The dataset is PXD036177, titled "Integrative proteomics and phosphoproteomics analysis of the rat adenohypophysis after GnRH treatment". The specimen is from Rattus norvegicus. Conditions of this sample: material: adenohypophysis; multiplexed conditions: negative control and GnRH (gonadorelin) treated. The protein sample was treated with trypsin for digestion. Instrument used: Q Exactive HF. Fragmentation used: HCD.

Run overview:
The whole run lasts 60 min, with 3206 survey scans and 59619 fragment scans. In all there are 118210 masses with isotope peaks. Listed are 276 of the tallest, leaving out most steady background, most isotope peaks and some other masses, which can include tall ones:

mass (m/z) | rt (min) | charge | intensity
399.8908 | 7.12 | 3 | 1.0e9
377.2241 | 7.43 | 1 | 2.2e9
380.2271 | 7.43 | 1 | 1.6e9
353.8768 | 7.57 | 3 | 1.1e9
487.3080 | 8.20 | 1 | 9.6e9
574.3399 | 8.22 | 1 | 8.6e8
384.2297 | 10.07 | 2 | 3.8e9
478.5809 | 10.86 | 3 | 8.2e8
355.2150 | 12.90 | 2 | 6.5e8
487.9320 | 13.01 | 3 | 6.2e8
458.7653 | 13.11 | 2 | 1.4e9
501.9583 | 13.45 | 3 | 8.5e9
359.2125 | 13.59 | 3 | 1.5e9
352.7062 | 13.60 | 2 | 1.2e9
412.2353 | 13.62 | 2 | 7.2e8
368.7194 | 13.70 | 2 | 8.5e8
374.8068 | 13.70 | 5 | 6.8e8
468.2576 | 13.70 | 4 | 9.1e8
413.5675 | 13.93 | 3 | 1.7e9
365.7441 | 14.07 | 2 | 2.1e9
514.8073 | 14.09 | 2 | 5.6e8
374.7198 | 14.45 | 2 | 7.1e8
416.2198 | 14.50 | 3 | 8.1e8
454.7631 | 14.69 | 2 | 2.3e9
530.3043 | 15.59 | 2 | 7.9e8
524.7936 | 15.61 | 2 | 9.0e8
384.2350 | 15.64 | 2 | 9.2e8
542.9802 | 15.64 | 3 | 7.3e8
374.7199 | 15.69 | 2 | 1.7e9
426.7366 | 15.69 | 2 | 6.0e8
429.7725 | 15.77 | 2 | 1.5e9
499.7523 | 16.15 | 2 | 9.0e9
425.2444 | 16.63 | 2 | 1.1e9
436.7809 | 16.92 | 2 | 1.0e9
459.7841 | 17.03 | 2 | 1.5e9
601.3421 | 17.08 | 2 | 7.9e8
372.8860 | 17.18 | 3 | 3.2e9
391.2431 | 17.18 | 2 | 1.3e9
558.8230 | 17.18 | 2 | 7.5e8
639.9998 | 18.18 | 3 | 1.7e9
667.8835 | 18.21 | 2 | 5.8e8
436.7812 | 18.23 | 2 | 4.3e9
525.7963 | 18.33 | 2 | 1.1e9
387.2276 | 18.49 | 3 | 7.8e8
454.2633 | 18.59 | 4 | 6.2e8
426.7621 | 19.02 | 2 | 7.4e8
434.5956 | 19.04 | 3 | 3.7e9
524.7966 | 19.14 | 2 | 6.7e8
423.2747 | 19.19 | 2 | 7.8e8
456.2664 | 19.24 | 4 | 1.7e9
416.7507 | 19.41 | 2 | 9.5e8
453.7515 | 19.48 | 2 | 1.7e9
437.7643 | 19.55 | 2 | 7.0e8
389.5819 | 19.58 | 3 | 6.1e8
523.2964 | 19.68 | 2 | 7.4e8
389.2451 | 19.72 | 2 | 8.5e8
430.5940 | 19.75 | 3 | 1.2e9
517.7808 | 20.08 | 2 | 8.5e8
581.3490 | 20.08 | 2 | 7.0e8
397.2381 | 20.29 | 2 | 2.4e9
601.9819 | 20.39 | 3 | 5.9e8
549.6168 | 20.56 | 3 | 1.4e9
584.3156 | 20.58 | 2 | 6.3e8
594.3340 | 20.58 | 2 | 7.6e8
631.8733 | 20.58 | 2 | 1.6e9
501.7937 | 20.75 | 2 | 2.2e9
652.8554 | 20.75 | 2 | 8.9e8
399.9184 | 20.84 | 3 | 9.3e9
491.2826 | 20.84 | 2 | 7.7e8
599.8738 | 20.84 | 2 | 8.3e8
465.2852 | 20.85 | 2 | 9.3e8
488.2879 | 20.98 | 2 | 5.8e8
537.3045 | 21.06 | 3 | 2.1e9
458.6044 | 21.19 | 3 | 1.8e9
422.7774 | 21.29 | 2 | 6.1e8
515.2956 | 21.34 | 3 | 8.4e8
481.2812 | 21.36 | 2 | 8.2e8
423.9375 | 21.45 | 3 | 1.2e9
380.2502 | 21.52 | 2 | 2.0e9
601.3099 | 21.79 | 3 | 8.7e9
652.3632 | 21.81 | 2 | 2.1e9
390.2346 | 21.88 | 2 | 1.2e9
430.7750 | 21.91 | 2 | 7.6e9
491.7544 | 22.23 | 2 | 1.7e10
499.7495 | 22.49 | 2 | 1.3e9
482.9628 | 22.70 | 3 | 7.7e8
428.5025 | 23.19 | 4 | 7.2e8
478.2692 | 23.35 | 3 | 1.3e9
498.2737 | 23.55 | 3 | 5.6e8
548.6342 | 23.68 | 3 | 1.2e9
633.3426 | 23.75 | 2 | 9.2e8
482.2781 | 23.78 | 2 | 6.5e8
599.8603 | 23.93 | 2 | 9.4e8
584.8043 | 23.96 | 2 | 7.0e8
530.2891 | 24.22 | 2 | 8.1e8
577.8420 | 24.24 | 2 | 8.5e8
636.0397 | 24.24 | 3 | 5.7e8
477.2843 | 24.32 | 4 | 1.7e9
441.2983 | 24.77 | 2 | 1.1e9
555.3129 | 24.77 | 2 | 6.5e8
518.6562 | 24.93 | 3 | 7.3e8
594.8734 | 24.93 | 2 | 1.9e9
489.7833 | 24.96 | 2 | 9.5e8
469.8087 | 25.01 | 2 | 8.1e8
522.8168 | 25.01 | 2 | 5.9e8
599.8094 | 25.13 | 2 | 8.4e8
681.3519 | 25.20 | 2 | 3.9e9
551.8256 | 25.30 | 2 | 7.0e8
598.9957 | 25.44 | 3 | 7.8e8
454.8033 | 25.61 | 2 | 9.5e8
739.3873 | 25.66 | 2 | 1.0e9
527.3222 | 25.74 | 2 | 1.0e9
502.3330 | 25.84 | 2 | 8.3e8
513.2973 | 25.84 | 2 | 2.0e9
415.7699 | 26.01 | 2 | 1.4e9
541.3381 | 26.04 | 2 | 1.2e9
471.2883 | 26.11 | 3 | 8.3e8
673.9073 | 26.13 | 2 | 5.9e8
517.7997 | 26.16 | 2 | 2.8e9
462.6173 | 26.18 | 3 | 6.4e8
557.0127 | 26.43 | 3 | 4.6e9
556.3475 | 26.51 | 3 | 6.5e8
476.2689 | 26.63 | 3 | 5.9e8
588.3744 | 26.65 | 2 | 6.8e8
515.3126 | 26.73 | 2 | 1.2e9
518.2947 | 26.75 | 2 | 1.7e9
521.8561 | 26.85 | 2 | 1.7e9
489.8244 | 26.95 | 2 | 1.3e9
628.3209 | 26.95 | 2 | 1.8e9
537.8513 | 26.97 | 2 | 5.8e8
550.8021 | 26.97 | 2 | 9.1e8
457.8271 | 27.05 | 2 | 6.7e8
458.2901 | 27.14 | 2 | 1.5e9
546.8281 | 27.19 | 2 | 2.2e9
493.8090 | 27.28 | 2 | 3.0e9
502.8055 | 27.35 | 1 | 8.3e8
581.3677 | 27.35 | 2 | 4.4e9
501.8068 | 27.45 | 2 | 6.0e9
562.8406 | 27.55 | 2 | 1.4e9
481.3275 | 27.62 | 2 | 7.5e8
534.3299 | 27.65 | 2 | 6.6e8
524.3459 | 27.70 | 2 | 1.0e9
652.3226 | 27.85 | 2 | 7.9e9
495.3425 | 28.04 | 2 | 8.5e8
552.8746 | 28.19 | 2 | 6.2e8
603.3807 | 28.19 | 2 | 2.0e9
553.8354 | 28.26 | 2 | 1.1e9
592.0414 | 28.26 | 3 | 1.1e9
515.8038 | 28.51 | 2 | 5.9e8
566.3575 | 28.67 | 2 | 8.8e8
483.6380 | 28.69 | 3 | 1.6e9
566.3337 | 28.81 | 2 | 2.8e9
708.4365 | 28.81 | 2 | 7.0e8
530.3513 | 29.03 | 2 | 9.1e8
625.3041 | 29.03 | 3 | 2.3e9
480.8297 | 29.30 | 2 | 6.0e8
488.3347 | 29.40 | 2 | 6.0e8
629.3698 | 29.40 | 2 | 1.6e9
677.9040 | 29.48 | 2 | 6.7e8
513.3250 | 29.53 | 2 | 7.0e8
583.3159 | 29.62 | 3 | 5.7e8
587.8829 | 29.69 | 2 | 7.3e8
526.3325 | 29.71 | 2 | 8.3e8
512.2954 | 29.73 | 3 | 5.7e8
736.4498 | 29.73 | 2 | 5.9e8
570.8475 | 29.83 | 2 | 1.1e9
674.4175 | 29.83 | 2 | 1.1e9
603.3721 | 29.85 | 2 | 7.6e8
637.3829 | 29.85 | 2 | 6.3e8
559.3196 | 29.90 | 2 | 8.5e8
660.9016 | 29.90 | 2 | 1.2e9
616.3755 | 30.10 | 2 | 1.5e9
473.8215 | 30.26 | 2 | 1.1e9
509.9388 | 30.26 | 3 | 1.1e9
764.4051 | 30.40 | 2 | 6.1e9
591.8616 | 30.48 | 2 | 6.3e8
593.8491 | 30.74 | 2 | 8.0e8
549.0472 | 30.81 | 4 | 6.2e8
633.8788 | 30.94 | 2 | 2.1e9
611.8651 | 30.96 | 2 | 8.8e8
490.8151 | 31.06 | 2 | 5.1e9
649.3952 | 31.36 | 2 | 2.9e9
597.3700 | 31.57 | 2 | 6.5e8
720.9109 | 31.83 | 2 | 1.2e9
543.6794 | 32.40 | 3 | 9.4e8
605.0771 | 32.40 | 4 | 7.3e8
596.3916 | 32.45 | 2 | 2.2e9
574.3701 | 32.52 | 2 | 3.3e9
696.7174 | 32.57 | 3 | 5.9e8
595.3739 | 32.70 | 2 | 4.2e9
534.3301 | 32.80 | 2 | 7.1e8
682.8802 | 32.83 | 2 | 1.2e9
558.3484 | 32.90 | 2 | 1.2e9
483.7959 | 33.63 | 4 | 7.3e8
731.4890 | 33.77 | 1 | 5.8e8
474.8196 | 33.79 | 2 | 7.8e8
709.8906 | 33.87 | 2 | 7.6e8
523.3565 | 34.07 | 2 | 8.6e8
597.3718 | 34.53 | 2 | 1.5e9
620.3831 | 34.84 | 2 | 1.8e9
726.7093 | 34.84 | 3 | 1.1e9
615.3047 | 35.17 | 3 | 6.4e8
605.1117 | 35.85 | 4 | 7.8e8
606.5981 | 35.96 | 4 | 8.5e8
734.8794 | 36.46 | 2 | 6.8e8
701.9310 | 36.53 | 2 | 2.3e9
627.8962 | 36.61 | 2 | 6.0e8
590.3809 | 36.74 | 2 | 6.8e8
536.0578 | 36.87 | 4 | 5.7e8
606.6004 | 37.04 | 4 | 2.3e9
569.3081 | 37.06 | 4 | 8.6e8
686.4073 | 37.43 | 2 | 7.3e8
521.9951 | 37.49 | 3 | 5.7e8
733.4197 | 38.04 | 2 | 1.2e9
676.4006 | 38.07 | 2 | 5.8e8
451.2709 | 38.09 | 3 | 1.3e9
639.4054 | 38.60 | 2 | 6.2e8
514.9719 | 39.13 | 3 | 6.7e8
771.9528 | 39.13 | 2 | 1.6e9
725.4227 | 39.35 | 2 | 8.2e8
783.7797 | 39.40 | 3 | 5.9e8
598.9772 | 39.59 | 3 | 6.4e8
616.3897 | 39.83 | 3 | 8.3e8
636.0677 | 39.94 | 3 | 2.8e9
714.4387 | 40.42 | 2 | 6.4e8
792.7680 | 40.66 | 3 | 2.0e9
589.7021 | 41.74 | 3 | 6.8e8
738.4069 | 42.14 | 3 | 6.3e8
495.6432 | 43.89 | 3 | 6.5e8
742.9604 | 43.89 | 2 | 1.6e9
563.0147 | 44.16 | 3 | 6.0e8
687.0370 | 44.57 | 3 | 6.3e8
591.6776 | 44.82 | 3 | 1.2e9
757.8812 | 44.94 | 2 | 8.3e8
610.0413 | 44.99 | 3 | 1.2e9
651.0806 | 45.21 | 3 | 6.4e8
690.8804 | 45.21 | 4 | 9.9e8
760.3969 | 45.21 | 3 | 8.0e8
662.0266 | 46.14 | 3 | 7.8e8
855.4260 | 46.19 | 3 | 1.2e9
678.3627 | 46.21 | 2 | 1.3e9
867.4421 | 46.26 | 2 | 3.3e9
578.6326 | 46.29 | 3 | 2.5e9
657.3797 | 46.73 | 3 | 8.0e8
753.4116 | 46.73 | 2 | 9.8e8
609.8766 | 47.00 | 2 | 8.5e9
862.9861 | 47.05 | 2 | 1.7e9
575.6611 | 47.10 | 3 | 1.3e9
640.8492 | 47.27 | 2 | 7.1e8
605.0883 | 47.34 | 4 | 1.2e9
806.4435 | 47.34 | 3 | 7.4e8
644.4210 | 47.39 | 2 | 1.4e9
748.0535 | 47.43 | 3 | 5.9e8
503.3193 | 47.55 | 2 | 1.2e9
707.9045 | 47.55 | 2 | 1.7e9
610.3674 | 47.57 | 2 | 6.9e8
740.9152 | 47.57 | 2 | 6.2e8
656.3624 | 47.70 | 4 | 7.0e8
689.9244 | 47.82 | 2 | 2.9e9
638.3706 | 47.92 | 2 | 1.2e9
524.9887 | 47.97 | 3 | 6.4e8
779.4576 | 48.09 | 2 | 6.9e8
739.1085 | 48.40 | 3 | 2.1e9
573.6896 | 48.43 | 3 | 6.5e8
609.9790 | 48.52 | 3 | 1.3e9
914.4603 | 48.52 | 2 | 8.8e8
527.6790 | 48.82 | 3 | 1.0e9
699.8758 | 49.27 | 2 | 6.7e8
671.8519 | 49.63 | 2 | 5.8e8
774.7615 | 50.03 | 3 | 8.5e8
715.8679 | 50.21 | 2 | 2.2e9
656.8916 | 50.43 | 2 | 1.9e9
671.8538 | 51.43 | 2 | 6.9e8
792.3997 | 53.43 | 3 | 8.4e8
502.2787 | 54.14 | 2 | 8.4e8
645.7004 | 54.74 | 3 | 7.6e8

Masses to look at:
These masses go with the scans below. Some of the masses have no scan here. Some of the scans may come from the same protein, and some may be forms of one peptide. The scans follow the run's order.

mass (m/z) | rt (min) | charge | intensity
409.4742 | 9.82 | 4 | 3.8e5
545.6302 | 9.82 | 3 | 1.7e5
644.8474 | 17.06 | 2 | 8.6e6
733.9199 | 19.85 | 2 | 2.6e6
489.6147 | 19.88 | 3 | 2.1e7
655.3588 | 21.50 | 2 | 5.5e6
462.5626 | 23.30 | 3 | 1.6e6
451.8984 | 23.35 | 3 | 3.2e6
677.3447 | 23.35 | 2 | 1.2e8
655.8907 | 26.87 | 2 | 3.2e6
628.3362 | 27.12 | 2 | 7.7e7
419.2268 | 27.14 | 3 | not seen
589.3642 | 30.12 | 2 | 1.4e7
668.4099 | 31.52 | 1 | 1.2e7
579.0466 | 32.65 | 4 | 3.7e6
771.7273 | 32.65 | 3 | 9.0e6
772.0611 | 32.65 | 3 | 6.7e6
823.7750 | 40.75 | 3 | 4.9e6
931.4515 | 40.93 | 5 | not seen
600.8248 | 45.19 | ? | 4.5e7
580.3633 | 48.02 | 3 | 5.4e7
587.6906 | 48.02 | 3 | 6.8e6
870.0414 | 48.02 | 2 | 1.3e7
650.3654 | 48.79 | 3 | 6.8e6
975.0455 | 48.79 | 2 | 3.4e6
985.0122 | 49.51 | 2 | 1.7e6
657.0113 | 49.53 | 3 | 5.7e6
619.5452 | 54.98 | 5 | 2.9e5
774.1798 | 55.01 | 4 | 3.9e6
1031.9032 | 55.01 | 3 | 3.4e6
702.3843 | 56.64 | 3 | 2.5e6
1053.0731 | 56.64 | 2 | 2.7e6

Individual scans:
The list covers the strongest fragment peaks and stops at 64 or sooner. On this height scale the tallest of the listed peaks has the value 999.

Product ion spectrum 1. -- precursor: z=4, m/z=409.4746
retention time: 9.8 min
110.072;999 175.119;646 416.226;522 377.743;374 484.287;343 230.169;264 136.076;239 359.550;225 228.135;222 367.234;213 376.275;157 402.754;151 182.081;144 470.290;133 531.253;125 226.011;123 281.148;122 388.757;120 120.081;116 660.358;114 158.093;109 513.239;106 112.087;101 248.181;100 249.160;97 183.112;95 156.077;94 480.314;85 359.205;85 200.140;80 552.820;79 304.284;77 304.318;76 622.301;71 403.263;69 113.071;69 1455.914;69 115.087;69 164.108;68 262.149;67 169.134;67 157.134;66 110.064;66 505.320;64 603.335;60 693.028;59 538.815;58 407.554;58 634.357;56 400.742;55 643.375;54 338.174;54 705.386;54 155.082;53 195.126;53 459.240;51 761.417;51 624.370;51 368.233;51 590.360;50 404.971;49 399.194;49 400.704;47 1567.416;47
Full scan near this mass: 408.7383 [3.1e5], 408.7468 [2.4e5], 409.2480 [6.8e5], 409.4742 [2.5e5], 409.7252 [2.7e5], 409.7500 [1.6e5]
Annotated peaks:
- y1, 175.119
- y2, 262.149
- y3, 359.205
- y4, 416.226
- y5, 531.253
- b4++, 367.234
- b5++, 402.754
- b6++, 484.287
- b7++, 552.820
- y1-NH3, 158.093
- y4-NH3, 399.194
- y5-H2O, 513.239
- prec-H2O++++, 404.971
- internal-GP, 155.082
- imm. H, 110.072
- imm. R-NH3, 112.087
- imm. Y, 136.076
- tag ion, 230.169
Proposed peptide: (tmt)-LRPHAYHN(deam)GPSR
Estimated confidence: fairly high

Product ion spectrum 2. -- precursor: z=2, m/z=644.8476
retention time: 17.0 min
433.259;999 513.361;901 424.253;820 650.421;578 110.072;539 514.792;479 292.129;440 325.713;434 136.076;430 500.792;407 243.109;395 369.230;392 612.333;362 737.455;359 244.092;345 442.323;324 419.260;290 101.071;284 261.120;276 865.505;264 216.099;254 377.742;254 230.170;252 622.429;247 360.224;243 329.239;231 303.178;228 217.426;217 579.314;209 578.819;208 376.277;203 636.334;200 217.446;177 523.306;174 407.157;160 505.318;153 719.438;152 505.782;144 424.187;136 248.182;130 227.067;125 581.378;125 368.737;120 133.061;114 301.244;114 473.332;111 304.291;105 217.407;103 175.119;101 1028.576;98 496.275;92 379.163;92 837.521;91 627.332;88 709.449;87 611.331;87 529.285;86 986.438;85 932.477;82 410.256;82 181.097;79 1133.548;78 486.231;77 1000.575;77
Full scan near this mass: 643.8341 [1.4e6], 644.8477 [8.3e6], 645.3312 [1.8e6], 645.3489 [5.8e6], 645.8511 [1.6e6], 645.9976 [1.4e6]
Annotated peaks:
- y1, 133.061
- y2, 261.120
- y3, 424.187
- b1, 329.239
- b2, 442.323
- b3, 513.361
- b4, 650.421
- b4++, 325.713
- b5, 737.455
- b5++, 369.230
- b6, 865.505
- b6++, 433.259
- b7, 1028.576
- b7++, 514.792
- b8++, 578.819
- y2-H2O, 243.109
- y2-NH3, 244.092
- y3-NH3, 407.157
- b5-H2O, 719.438
- b5-H2O++, 360.224
- b6-H2O++, 424.253
- b7-H2O++, 505.782
- a1, 301.244
- a4, 622.429
- a6, 837.521
- a7, 1000.575
- prec-NH3++, 636.334
- internal-SQ, 216.099
- internal-QY, 292.129
- internal-SQY, 379.163
- imm. Q, 101.071
- imm. H, 110.072
- imm. Y, 136.076
- tag ion, 230.170
Proposed peptide: (tmt)-VIAHSQYQN
Estimated confidence: high

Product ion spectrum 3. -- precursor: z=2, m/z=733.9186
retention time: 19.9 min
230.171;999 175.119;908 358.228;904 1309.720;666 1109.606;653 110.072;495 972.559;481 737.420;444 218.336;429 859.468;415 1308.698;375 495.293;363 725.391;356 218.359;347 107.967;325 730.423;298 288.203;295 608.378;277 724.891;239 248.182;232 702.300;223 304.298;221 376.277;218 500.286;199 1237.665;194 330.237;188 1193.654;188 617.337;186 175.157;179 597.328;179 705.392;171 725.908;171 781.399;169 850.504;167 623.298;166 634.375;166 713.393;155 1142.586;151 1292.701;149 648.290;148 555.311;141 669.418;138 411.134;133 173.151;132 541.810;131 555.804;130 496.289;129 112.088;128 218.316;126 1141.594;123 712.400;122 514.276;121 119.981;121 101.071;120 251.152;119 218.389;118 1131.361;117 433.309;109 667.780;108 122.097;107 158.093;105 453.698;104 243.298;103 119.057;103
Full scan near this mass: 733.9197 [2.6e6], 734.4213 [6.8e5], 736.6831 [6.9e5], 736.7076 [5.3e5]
Annotated peaks:
- y1, 175.119
- y6, 617.337
- y7, 730.423
- y8, 859.468
- y9, 972.559
- y10, 1109.606
- y10++, 555.311
- b1, 358.228
- b2, 495.293
- b3, 608.378
- b4, 737.420
- b5, 850.504
- b9, 1193.654
- b9++, 597.328
- b10, 1292.701
- y1-NH3, 158.093
- y7-H2O, 712.400
- y7-NH3, 713.393
- a1, 330.237
- prec-NH3++, 725.391
- internal-HL, 251.152
- imm. Q, 101.071
- imm. H, 110.072
- imm. R-NH3, 112.088
- tag ion, 230.171
Proposed peptide: (tmt)-QHLEITGGQVR
Estimated confidence: high

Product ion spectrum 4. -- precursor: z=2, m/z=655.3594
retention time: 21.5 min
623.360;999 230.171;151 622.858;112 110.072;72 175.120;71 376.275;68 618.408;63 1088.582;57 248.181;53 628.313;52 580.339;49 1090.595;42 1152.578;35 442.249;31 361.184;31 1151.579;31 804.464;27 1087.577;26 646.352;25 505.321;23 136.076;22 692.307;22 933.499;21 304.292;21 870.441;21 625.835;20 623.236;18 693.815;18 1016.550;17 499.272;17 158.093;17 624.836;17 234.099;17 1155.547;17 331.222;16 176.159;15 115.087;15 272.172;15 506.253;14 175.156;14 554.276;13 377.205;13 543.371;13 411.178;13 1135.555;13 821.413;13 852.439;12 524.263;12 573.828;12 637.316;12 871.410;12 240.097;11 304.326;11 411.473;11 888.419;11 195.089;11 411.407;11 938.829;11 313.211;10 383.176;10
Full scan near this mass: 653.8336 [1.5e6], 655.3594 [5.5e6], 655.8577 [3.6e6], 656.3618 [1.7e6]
Annotated peaks:
- y1, 376.275
- y2, 505.321
- y3, 618.408
- y5, 804.464
- y6, 933.499
- b1, 377.205
- b2, 506.253
- b4, 692.307
- b2-CH4SO, 442.249
- b4-CH4SO, 628.313
- b6-CH4SO, 870.441
- prec-CH4SO++, 623.360
- prec-H2O++, 646.352
- tag ion, 230.171
Proposed peptide: (tmt)-M(ox)EADLEK(tmt)
Estimated confidence: fairly high

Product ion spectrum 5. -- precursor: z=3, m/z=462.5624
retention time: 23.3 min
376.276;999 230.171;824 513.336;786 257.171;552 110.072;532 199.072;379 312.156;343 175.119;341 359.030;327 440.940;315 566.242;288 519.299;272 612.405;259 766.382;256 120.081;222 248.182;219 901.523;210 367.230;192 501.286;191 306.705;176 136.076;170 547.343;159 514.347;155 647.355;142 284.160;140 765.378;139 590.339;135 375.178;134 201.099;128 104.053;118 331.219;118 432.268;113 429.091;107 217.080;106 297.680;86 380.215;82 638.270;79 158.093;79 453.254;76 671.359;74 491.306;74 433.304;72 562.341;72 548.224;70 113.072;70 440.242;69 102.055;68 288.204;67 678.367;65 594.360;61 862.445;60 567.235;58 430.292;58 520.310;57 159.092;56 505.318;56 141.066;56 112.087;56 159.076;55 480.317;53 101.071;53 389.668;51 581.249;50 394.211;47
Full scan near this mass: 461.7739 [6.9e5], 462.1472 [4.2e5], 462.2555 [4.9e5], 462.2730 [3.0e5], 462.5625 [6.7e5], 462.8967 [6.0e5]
Annotated peaks:
- y1, 175.119
- y4, 581.249
- y5, 638.270
- b1, 331.219
- b2, 432.268
- b3, 519.299
- b4, 590.339
- b5, 647.355
- b8, 862.445
- y1-NH3, 158.093
- y2-H2O, 375.178
- y7-H2O++, 389.668
- b3-H2O, 501.286
- a3, 491.306
- a4, 562.341
- imm. M, 104.053
- imm. R-NH3, 112.087
- imm. W, 159.092
- tag ion, 230.171
Proposed peptide: (tmt)-TTSAGTGGMW(diox)R
Estimated confidence: medium
Also possible: (tmt)-TTSAGTGGM(diox)WR - very low
The fragments leave the site open.

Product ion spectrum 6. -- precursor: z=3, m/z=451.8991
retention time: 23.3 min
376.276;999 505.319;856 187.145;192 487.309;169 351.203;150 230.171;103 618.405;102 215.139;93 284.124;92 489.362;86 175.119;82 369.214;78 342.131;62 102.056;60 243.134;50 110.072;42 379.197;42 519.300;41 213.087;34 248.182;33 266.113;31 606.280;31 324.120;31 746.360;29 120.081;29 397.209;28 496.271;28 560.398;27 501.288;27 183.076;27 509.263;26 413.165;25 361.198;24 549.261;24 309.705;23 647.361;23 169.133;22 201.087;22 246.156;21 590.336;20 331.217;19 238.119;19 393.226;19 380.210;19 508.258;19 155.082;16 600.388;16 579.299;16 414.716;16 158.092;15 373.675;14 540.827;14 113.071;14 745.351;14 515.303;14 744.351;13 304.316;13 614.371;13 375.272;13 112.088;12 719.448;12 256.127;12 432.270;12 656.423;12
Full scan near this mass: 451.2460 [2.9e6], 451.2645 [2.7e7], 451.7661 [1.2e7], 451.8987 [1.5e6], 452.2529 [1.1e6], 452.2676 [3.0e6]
Annotated peaks:
- y1, 175.119
- y2, 361.198
- y4, 549.261
- y5, 606.280
- b1, 331.217
- b2, 432.270
- b3, 519.300
- b4, 590.336
- b5, 647.361
- y1-NH3, 158.092
- y7-H2O++, 373.675
- b3-H2O, 501.288
- imm. R-NH3, 112.088
- tag ion, 230.171
Proposed peptide: (tmt)-TTSAGTGGMWR
Estimated confidence: fairly high

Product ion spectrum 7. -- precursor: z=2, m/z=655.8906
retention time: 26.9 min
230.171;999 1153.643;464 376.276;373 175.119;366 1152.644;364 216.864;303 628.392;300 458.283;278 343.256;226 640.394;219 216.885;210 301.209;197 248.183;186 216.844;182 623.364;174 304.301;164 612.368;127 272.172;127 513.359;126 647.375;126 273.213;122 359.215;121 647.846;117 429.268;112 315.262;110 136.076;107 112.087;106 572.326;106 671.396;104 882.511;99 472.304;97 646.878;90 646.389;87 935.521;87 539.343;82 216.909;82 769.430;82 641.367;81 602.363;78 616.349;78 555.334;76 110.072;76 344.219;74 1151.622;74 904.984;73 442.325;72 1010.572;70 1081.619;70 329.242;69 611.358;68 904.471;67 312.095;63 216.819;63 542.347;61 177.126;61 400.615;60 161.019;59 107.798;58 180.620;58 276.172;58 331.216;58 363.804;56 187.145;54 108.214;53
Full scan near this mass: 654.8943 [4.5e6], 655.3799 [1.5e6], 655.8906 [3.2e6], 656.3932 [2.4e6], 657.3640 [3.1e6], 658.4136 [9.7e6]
Annotated peaks:
- y1, 376.276
- y2, 539.343
- y3, 640.394
- y4, 769.430
- y5, 882.511
- y6, 1010.572
- b1, 301.209
- b2, 429.268
- b3, 542.347
- b4, 671.396
- b6, 935.521
- y3-NH3, 623.364
- a1, 273.213
- prec-H2O++, 646.878
- prec-NH3++, 647.375
- imm. Y, 136.076
- tag ion, 230.171
Proposed peptide: (tmt)-AQLETYK(tmt)
Estimated confidence: high

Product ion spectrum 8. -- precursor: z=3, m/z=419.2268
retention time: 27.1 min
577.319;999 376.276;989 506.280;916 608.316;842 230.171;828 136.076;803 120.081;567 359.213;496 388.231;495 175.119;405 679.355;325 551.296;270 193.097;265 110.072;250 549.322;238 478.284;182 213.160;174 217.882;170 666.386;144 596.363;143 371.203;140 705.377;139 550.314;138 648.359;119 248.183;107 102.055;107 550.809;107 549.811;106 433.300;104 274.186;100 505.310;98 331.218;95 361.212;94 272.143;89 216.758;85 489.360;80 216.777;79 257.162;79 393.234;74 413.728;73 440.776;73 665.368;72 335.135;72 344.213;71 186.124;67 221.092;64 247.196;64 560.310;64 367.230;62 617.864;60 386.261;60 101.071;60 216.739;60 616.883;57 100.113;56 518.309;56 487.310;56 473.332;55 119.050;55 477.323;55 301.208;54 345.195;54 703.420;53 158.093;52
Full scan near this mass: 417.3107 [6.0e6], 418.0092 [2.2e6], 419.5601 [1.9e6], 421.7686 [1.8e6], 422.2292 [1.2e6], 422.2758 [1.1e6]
Annotated peaks:
- y1, 175.119
- y2, 274.186
- y3, 388.231
- y4, 551.296
- y5, 608.316
- y6, 679.355
- b1, 359.213
- b2, 506.280
- b3, 577.319
- b4, 648.359
- b5, 705.377
- y1-NH3, 158.093
- y2-NH3, 257.162
- y3-NH3, 371.203
- a1, 331.218
- a2, 478.284
- a3, 549.322
- internal-GY-CO, 193.097
- internal-GY, 221.092
- internal-GYN, 335.135
- imm. E, 102.055
- imm. F, 120.081
- imm. Y, 136.076
- tag ion, 230.171
Proposed peptide: (tmt)-EFAAGYNVR
Estimated confidence: high

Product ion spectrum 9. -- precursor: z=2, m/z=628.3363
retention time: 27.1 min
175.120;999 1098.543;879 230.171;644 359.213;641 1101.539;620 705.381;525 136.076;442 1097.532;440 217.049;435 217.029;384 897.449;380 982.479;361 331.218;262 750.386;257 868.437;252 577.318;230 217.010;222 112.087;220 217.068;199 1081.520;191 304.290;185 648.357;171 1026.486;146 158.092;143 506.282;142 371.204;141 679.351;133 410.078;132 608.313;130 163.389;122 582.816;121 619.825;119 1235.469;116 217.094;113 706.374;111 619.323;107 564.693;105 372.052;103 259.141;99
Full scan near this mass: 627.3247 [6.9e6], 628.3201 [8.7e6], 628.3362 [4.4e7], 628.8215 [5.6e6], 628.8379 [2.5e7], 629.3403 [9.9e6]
Same neutral mass as scan 8, at another charge and at about the same time. The peaks in common include that scan's b1, b2, b3, b4, b5, y1, y5 and y6.
Annotated peaks:
- y1, 175.120
- y5, 608.313
- y6, 679.351
- y7, 750.386
- y8, 897.449
- b1, 359.213
- b2, 506.282
- b3, 577.318
- b4, 648.357
- b5, 705.381
- b6, 868.437
- b7, 982.479
- y1-NH3, 158.092
- y3-NH3, 371.204
- a1, 331.218
- prec-H2O++, 619.323
- prec-NH3++, 619.825
- imm. R-NH3, 112.087
- imm. Y, 136.076
- tag ion, 230.171
Proposed peptide: (tmt)-EFAAGYNVR
Estimated confidence: high

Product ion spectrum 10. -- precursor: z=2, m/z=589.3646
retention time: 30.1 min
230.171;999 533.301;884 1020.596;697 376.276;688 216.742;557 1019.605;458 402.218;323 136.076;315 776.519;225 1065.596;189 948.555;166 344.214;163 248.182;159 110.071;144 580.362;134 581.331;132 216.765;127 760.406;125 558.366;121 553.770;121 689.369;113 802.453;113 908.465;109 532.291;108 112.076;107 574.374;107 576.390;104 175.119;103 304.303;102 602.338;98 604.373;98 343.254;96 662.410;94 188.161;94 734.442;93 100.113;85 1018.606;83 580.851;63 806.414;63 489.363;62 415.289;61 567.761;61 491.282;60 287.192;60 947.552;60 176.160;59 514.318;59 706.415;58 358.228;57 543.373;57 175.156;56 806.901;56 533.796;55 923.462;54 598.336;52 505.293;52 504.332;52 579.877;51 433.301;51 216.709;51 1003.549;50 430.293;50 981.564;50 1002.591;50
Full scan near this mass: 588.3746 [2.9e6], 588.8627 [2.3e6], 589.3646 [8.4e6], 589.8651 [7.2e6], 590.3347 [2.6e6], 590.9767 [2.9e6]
Annotated peaks:
- y1, 376.276
- y2, 489.363
- y3, 576.390
- y5, 776.519
- b1, 287.192
- b2, 402.218
- b4, 602.338
- b5, 689.369
- b6, 802.453
- prec-H2O++, 580.362
- prec-NH3++, 580.851
- tag ion, 230.171
Proposed peptide: (tmt)-GDSLSLK(tmt)
Estimated confidence: very low

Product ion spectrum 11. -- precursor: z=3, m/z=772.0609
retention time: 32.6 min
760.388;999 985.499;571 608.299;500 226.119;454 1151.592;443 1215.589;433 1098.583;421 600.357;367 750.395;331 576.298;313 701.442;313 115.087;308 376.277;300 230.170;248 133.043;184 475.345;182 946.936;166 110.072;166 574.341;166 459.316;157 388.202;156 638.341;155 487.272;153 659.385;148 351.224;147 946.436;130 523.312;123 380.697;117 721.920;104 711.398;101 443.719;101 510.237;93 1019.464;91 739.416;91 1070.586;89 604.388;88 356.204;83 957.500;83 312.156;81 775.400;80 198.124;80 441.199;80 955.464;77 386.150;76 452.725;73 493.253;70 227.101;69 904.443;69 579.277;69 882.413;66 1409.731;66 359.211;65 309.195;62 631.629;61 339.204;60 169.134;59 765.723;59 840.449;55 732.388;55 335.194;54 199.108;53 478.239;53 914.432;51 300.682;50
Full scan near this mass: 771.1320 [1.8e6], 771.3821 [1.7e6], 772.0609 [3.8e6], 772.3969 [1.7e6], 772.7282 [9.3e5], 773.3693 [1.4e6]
Annotated peaks:
- y1, 376.277
- y2, 523.312
- y3, 638.341
- y4, 775.400
- y4++, 388.202
- y5, 904.443
- y5++, 452.725
- y6, 1019.464
- y6++, 510.237
- y8, 1215.589
- y8++, 608.299
- b1, 359.211
- b2, 487.272
- b3, 600.357
- b4, 760.388
- b6, 985.499
- b7, 1098.583
- b10, 1409.731
- y2-CH4SO, 459.316
- y3-CH4SO, 574.341
- y4-CH4SO, 711.398
- y4-CH4SO++, 356.204
- y5-CH4SO, 840.449
- y5-H2O++, 443.719
- y6-CH4SO, 955.464
- y6-CH4SO++, 478.239
- y8-CH4SO, 1151.592
- y8-CH4SO++, 576.298
- a4, 732.388
- a6, 957.500
- a7, 1070.586
- prec-CH4SO+++, 750.395
- prec-H2O+++, 765.723
- internal-PQ-CO, 198.124
- internal-PQ, 226.119
- internal-PVD, 312.156
- internal-PQI, 339.204
- internal-C(cam)PQ, 386.150
- internal-PVDE, 441.199
- imm. H, 110.072
- imm. C(cam), 133.043
- tag ion, 230.170
Proposed peptide: (tmt)-EQIC(cam)PQIPVDEHDM(ox)K(tmt) with an M+1 precursor
Estimated confidence: high

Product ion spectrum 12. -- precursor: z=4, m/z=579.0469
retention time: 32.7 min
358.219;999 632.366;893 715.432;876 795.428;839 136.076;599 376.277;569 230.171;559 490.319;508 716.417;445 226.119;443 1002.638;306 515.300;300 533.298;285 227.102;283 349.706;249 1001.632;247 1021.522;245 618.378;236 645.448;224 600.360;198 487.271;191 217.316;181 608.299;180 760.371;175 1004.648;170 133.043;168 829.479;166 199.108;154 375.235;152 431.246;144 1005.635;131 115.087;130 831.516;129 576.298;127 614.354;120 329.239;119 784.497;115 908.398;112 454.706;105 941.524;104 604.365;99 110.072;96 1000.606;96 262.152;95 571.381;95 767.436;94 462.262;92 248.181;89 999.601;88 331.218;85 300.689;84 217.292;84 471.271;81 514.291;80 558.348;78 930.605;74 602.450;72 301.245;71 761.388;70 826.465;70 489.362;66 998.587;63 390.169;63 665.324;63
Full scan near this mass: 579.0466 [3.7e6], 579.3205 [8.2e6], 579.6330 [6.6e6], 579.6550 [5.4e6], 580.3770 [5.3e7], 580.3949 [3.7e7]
Annotated peaks:
- y1, 376.277
- y8++, 608.299
- b2, 487.271
- b3, 600.360
- y8-CH4SO++, 576.298
- a1, 331.218
- imm. H, 110.072
- imm. C(cam), 133.043
- tag ion, 230.171
Proposed peptide: (tmt)-EQIC(cam)PQIPVDEHDM(ox)K(tmt)
Estimated confidence: fairly high
Probable co-eluting peptide: (tmt)-MATVYPEPQNK(tmt)/3 at m/z 579.32, with y2 490.319, b3 533.298, y3 618.378, b4 632.366, y4 715.432, b5 795.428, y6 941.524, b7 1021.522

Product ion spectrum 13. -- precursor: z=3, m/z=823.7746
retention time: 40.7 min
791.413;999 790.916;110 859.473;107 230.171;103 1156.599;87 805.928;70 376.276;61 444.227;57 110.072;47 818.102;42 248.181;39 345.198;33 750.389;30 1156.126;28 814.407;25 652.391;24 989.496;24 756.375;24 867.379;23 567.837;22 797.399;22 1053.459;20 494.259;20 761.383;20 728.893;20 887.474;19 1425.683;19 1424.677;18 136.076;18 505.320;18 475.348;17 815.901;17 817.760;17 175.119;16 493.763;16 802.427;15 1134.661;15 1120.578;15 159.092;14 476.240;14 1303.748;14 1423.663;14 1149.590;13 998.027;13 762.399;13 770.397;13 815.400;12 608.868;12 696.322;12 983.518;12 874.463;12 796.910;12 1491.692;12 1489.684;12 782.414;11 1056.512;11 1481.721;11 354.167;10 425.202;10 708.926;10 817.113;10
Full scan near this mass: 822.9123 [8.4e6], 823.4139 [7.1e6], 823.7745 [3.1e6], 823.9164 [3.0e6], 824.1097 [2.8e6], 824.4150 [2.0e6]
Annotated peaks:
- y1, 376.276
- y2, 505.320
- y5, 859.473
- y6++, 608.868
- y7, 1303.748
- y7++, 652.391
- y8++, 708.926
- b1, 345.198
- b2, 476.240
- b4, 696.322
- b6, 867.379
- b7, 1053.459
- b10++, 805.928
- b10-H2O++, 796.910
- b10-NH3++, 797.399
- prec-H2O+++, 817.760
- prec-NH3+++, 818.102
- imm. Y, 136.076
- imm. W, 159.092
- tag ion, 230.171
Proposed peptide: (tmt)-DMGYGNWISK(tmt)PQEEK(tmt)
Estimated confidence: high
Probable co-eluting peptide: (tmt)-EVYEHVYETVDISSSPEVR/3 at m/z 823.08, with y1 175.119, b4 750.389, y7 761.383, y8 874.463, y13 1481.721

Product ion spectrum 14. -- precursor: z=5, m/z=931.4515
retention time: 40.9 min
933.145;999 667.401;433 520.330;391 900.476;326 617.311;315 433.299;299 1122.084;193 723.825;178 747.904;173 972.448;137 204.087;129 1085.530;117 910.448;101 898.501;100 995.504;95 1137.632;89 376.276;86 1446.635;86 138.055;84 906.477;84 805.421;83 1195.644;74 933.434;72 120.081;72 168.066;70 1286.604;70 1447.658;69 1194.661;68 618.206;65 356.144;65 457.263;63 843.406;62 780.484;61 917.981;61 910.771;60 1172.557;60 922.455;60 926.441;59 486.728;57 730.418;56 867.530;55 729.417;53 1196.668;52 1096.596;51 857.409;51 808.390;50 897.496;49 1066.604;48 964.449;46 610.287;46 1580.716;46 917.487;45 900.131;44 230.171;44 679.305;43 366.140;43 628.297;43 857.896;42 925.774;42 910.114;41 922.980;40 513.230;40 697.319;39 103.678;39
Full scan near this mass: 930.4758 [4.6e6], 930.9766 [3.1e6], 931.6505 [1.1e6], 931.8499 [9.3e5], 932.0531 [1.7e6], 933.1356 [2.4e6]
Annotated peaks:
- y1, 376.276
- y2, 433.299
- y3, 520.330
- y4, 667.401
- y5, 780.484
- y13++, 747.904
- b4, 617.311
- b6, 843.406
- b7, 972.448
- b8, 1085.530
- b9, 1172.557
- b10, 1286.604
- b11, 1446.635
- y10-H2O, 1195.644
- y18-NH3++, 995.504
- internal-PEE, 356.144
- internal-PAESQ, 513.230
- internal-PAESQP, 610.287
- internal-PM(ox)EED, 618.206
- imm. F, 120.081
- tag ion, 230.171
Proposed peptide: (tmt)-DSGQPEELSNC(cam)PM(ox)EEDPEK(tmt)PAESQPPSSSATSLFSGK(tmt)
Estimated confidence: fairly high

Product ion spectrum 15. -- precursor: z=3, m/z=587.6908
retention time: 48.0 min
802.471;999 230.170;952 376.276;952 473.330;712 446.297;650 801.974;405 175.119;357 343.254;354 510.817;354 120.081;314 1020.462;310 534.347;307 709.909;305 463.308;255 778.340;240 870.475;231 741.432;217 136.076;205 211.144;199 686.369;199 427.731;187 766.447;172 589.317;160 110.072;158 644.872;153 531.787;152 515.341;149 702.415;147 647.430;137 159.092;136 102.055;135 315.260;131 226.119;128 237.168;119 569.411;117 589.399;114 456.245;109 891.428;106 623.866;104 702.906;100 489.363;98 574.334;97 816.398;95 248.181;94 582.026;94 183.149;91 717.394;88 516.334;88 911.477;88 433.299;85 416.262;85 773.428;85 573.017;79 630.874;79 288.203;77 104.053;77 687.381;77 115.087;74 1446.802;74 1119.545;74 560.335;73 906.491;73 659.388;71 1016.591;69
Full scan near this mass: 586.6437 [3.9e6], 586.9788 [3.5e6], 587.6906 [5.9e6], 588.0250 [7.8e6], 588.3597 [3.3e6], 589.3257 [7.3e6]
Annotated peaks: none
Proposed peptide: unidentified

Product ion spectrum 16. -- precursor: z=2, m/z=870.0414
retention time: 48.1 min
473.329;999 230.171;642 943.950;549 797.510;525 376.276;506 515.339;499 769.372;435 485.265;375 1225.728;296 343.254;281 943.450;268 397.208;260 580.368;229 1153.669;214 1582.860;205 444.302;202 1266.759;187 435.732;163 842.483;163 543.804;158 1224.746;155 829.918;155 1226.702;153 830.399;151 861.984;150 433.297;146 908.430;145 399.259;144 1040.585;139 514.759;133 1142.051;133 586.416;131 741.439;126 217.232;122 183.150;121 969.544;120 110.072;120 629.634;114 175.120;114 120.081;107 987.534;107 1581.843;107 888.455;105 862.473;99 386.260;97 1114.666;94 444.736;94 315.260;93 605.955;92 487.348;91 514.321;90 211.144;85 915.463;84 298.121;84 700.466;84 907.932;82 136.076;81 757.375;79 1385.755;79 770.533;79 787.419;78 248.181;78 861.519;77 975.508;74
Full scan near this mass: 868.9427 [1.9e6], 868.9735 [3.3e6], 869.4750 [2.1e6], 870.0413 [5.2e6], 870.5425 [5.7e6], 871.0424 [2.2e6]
Annotated peaks:
- y1, 376.276
- y2, 473.329
- y3, 586.416
- y5, 770.533
- y9, 1224.746
- b1, 343.254
- b2, 444.302
- b3, 515.339
- b5, 741.439
- b7, 969.544
- b8, 1040.585
- b9, 1153.669
- b10, 1266.759
- a1, 315.260
- a3, 487.348
- prec-NH3++, 861.519
- tag ion, 230.171
Proposed peptide: (tmt)-LTAPEEVALLPK(tmt)
Estimated confidence: high
Probable co-eluting peptide: (tmt)-GTEAAGATVVEAVPMSLPPQVK(tmt)/3 at m/z 870.83, with b7 787.419, y5 797.510, b9 987.534, y9 1225.728, b13 1385.755

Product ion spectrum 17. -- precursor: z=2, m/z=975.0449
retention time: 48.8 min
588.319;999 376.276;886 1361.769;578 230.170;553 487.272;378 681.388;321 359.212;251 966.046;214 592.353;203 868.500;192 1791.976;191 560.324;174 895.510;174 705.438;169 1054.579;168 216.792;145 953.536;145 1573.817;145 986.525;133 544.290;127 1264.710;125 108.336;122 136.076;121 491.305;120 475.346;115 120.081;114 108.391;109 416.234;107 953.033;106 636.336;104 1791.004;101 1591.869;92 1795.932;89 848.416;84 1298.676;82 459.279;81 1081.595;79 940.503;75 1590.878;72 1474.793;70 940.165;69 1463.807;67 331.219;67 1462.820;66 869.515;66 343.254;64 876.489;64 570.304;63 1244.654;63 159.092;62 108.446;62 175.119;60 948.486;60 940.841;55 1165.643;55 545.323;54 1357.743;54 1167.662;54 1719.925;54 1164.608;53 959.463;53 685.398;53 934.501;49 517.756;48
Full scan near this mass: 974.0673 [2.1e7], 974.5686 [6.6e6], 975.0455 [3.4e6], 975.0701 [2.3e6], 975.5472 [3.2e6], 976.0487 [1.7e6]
Annotated peaks:
- y1, 376.276
- y2, 491.305
- y3, 592.353
- y4, 705.438
- y5, 868.500
- y6, 1054.579
- y7, 1167.662
- y8, 1264.710
- y9, 1361.769
- y9++, 681.388
- y10, 1462.820
- y12, 1590.878
- b1, 359.212
- b2, 416.234
- b3, 487.272
- b4, 588.319
- b7, 895.510
- b8, 1081.595
- b9, 1244.654
- b10, 1357.743
- b12, 1573.817
- b4-H2O, 570.304
- a1, 331.219
- a3, 459.279
- a4, 560.324
- prec-H2O++, 966.046
- imm. Y, 136.076
- imm. W, 159.092
- tag ion, 230.170
- y12 isotope, 1591.869
Proposed peptide: (tmt)-EGATPPIWYLTDK(tmt)
Estimated confidence: high

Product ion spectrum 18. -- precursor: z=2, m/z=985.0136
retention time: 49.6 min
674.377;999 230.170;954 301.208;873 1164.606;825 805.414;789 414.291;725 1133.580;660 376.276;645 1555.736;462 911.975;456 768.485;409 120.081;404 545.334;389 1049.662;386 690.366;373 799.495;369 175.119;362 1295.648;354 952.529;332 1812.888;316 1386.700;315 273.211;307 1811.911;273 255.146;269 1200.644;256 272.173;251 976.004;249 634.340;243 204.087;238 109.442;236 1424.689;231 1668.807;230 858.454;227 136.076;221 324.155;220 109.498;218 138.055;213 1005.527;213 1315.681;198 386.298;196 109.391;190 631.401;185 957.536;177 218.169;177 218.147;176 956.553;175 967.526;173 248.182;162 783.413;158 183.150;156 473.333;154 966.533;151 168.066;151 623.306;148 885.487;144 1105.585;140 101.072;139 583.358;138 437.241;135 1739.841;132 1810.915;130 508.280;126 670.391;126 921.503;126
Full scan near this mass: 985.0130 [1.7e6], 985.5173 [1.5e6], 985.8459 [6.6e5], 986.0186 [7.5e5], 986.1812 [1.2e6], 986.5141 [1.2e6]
Annotated peaks:
- y1, 175.119
- y2, 272.173
- y5, 583.358
- y6, 670.391
- y10, 1164.606
- y11, 1295.648
- y12, 1424.689
- y13, 1555.736
- y14, 1668.807
- b1, 301.208
- b2, 414.291
- b3, 545.334
- b4, 674.377
- b5, 805.414
- y2-NH3, 255.146
- a1, 273.211
- a2, 386.298
- prec-H2O++, 976.004
- imm. F, 120.081
- imm. Y, 136.076
- tag ion, 230.170
Proposed peptide: (tmt)-AIMEMPSFYSPTLPR
Estimated confidence: high

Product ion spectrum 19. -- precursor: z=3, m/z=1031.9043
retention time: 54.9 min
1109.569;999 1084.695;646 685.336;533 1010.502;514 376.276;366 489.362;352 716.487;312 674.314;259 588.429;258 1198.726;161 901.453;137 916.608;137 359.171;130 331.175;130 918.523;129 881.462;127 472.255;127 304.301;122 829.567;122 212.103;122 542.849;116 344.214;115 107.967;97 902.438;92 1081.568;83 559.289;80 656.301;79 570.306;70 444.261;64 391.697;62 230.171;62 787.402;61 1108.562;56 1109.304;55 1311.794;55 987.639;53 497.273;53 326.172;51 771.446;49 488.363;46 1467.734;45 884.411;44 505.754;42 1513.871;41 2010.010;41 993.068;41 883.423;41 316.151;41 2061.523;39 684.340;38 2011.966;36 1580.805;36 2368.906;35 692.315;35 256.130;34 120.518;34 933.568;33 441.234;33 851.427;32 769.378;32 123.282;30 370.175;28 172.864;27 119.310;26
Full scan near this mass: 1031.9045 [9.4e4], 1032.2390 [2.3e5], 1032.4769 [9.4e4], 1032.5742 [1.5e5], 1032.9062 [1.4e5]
Annotated peaks:
- y1, 376.276
- y2, 489.362
- y3, 588.429
- y4, 716.487
- y5, 829.567
- y6, 916.608
- y7, 987.639
- y8, 1084.695
- y8++, 542.849
- y9, 1198.726
- y12, 1513.871
- y17++, 993.068
- b1, 344.214
- b3, 570.306
- b4, 685.336
- b6, 881.462
- b7, 1010.502
- b8, 1109.569
- b12, 1467.734
- b13, 1580.805
- b17, 2010.010
- a8, 1081.568
- internal-NP, 212.103
- internal-PAS, 256.130
- internal-LSD, 316.151
- internal-PVE, 326.172
- internal-PGGF, 359.171
- internal-NPAS, 370.175
- internal-PGGFL, 472.255
- internal-PASLQ, 497.273
- internal-PGGFLS, 559.289
- tag ion, 230.171
Proposed peptide: (tmt)-NPEDPVEVPGGFLSDLNPASLQVIK(tmt)
Estimated confidence: high

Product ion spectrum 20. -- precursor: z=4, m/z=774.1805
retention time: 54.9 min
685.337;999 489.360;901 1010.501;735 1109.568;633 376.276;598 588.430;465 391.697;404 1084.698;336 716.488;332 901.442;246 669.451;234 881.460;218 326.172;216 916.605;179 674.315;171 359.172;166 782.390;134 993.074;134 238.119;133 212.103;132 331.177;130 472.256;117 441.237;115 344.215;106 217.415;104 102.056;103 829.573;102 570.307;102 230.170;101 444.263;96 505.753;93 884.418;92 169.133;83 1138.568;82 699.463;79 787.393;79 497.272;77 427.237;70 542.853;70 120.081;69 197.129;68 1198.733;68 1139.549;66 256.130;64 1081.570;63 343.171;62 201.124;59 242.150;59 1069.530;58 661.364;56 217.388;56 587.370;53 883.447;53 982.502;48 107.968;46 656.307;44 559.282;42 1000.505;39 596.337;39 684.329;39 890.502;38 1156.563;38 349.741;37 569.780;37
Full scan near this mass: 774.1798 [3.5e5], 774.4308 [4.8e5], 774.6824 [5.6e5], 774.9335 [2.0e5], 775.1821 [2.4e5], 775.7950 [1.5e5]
Same neutral mass as scan 19, in a different charge state and at about the same time. Recurring here: that scan's y3, y4, y5, y6, y8, y8++, y9 and y17++.
Annotated peaks:
- y1, 376.276
- y2, 489.360
- y3, 588.430
- y4, 716.488
- y5, 829.573
- y6, 916.605
- y8, 1084.698
- y8++, 542.853
- y9, 1198.733
- y17++, 993.074
- b1, 344.215
- b3, 570.307
- b4, 685.337
- b5, 782.390
- b6, 881.460
- b7, 1010.501
- b8, 1109.568
- y4-NH3, 699.463
- a7, 982.502
- a8, 1081.570
- internal-PV-CO, 169.133
- internal-PV, 197.129
- internal-LS, 201.124
- internal-NP, 212.103
- internal-PAS-H2O, 238.119
- internal-LQ, 242.150
- internal-PAS, 256.130
- internal-PVE, 326.172
- internal-PGGF, 359.172
- internal-PGGFL, 472.256
- internal-PASLQ, 497.272
- imm. E, 102.056
- imm. F, 120.081
- tag ion, 230.170
Proposed peptide: (tmt)-NPEDPVEVPGGFLSDLNPASLQVIK(tmt)
Estimated confidence: high

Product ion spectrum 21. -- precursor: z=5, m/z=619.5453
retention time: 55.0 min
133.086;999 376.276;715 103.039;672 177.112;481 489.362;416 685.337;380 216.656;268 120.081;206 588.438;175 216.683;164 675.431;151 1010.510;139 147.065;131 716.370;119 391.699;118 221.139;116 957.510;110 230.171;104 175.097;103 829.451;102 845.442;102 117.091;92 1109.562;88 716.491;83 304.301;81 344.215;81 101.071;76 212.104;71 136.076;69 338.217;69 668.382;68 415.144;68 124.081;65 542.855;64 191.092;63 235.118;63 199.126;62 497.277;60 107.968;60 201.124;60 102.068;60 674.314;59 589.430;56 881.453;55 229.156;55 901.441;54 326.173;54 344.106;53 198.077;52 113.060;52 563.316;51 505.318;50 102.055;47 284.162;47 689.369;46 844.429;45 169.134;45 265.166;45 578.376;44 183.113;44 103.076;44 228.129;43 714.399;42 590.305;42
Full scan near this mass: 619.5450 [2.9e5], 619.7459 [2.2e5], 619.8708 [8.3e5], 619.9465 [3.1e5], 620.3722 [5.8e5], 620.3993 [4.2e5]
The same neutral mass as scan 19, in a different charge state and at about the same time. The peaks in common include scan 19's b6, b7, b8, y1, y2, y3, y4 and y8++.
Annotated peaks:
- y1, 376.276
- y2, 489.362
- y3, 588.438
- y4, 716.491
- y8++, 542.855
- b1, 344.215
- b4, 685.337
- b6, 881.453
- b7, 1010.510
- b8, 1109.562
- internal-PGG, 212.104
- internal-PVE, 326.173
- internal-PASLQ, 497.277
- imm. Q, 101.071
- imm. E, 102.055
- imm. F, 120.081
- tag ion, 230.171
Proposed peptide: (tmt)-NPEDPVEVPGGFLSDLNPASLQVIK(tmt)
Estimated confidence: fairly high

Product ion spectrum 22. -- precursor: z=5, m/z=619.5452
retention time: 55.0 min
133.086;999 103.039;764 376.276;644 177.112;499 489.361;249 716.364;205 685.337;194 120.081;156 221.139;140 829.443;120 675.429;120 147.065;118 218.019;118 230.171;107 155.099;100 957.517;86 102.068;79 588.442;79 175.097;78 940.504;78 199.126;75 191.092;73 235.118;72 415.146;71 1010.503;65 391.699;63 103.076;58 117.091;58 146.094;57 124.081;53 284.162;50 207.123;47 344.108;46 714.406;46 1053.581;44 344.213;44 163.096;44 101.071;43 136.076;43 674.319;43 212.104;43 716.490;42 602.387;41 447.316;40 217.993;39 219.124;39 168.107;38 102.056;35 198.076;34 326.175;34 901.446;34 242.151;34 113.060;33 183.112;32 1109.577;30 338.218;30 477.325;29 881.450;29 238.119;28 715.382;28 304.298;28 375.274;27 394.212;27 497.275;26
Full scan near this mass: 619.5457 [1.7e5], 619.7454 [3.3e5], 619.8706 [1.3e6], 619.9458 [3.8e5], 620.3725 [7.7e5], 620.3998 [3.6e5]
Same precursor as scan 21 and at about the same time. Shared peaks include that scan's b1, b4, b6, b7, b8, y1, y2 and y4.
Annotated peaks:
- y1, 376.276
- y2, 489.361
- y4, 716.490
- b1, 344.213
- b4, 685.337
- b6, 881.450
- b7, 1010.503
- b8, 1109.577
- internal-PGG, 212.104
- internal-PASLQ, 497.275
- imm. Q, 101.071
- imm. E, 102.056
- imm. F, 120.081
- tag ion, 230.171
Proposed peptide: (tmt)-NPEDPVEVPGGFLSDLNPASLQVIK(tmt)
Estimated confidence: fairly high

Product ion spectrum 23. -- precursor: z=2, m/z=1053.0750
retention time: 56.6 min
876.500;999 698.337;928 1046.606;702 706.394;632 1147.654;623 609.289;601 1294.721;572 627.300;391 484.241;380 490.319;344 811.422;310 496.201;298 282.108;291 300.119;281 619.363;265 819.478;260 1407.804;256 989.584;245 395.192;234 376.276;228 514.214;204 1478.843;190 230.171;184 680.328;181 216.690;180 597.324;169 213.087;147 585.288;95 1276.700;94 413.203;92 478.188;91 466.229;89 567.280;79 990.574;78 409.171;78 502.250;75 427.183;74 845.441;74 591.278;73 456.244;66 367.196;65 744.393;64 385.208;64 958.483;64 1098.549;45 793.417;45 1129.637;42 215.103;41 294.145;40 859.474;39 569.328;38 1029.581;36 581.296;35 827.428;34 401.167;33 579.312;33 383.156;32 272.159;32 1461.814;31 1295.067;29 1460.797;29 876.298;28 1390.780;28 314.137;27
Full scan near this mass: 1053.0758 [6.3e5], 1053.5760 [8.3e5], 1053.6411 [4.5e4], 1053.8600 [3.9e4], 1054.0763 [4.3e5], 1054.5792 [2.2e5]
Annotated peaks:
- y1, 376.276
- y2, 490.319
- y3, 619.363
- y4, 706.394
- y5, 819.478
- y6, 876.500
- y7, 989.584
- y8, 1046.606
- y9, 1147.654
- y10, 1294.721
- y11, 1407.804
- y12, 1478.843
- b2, 215.103
- b4, 427.183
- b5, 514.214
- b6, 627.300
- b7, 698.337
- b8, 811.422
- b9, 958.483
- y6-NH3, 859.474
- y8-NH3, 1029.581
- y9-H2O, 1129.637
- y10-H2O, 1276.700
- y11-NH3, 1390.780
- y12-NH3, 1461.814
- b3-H2O, 294.145
- b4-H2O, 409.171
- b5-H2O, 496.201
- b6-H2O, 609.289
- b7-H2O, 680.328
- b8-H2O, 793.417
- b11-H2O, 1098.549
- internal-PD, 213.087
- internal-SLA, 272.159
- internal-PDS-H2O, 282.108
- internal-PDS, 300.119
- internal-TPD, 314.137
- internal-TPDS, 401.167
- internal-PDSL, 413.203
- internal-PDSLA, 484.241
- internal-PDSLAL, 597.324
- tag ion, 230.171
Proposed peptide: (ac)-ATPDSLALFTGLGLSENK(tmt)
Estimated confidence: high

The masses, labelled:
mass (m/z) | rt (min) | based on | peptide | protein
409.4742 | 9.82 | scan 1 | (tmt)-LRPHAYHN(deam)GPSR | Adar
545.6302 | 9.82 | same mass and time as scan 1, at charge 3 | (tmt)-LRPHAYHN(deam)GPSR | Adar
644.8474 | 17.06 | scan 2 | (tmt)-VIAHSQYQN | Mthfs
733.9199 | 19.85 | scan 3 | (tmt)-QHLEITGGQVR | Qars1
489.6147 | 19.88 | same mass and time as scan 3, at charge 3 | (tmt)-QHLEITGGQVR | Qars1
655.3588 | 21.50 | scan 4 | (tmt)-M(ox)EADLEK(tmt) | Qars1
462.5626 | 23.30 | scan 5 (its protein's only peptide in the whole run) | (tmt)-TTSAGTGGMW(diox)R (site uncertain) | Sec61b (rests on one peptide)
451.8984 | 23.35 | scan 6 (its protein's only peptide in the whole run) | (tmt)-TTSAGTGGMWR | Sec61b (rests on one peptide)
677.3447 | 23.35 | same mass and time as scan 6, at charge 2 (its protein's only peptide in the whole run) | (tmt)-TTSAGTGGMWR | Sec61b (rests on one peptide)
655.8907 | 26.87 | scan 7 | (tmt)-AQLETYK(tmt) | Hook1
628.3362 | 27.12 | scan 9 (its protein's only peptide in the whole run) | (tmt)-EFAAGYNVR | Gpx4 (rests on one peptide)
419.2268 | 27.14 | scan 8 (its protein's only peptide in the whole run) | (tmt)-EFAAGYNVR | Gpx4 (rests on one peptide)
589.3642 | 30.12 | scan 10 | (tmt)-GDSLSLK(tmt) (only a guess) | Adar, if the peptide is right
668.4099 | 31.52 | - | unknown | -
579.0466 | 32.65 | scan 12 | (tmt)-EQIC(cam)PQIPVDEHDM(ox)K(tmt) | Mthfs
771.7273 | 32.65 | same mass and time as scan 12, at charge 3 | (tmt)-EQIC(cam)PQIPVDEHDM(ox)K(tmt) | Mthfs
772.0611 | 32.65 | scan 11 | (tmt)-EQIC(cam)PQIPVDEHDM(ox)K(tmt) with an M+1 precursor | Mthfs
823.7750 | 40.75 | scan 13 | (tmt)-DMGYGNWISK(tmt)PQEEK(tmt) | Adar
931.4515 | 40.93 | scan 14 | (tmt)-DSGQPEELSNC(cam)PM(ox)EEDPEK(tmt)PAESQPPSSSATSLFSGK(tmt) | Adar
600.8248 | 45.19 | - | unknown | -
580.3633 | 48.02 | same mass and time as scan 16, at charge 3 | (tmt)-LTAPEEVALLPK(tmt) | Mthfs
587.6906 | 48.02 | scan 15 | unknown | -
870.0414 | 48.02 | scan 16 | (tmt)-LTAPEEVALLPK(tmt) | Mthfs
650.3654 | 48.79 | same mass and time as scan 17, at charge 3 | (tmt)-EGATPPIWYLTDK(tmt) | Adar
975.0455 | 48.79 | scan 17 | (tmt)-EGATPPIWYLTDK(tmt) | Adar
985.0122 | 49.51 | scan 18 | (tmt)-AIMEMPSFYSPTLPR | Adar
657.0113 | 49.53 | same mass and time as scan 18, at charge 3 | (tmt)-AIMEMPSFYSPTLPR | Adar
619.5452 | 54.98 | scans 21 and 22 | (tmt)-NPEDPVEVPGGFLSDLNPASLQVIK(tmt) | Qars1
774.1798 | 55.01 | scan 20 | (tmt)-NPEDPVEVPGGFLSDLNPASLQVIK(tmt) | Qars1
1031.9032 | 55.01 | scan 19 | (tmt)-NPEDPVEVPGGFLSDLNPASLQVIK(tmt) | Qars1
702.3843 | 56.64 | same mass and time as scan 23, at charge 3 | (ac)-ATPDSLALFTGLGLSENK(tmt) | Qars1
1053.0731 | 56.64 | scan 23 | (ac)-ATPDSLALFTGLGLSENK(tmt) | Qars1

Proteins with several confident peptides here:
- Scans 1, 13, 14, 17 and 18: 5 peptides of Double-stranded RNA-specific adenosine deaminase (Adar, P55266). These scans cover residues 296-308, 382-393, 425-439, 527-563 and 1151-1165 of its 1175 residues. Scan 10 may belong here too.
- Scans 2, 11, 12 and 16: 3 peptides of 5-formyltetrahydrofolate cyclo-ligase (Mthfs, A0ABK0LXC0). These scans cover residues 40-48, 95-106 and 177-191 of its 271 residues.
- Scans 3, 4, 19, 20, 21, 22 and 23: 4 peptides of Glutamine--tRNA ligase (Qars1, Q66H61). These scans cover residues 2-19, 181-187, 255-265 and 700-724 of its 775 residues.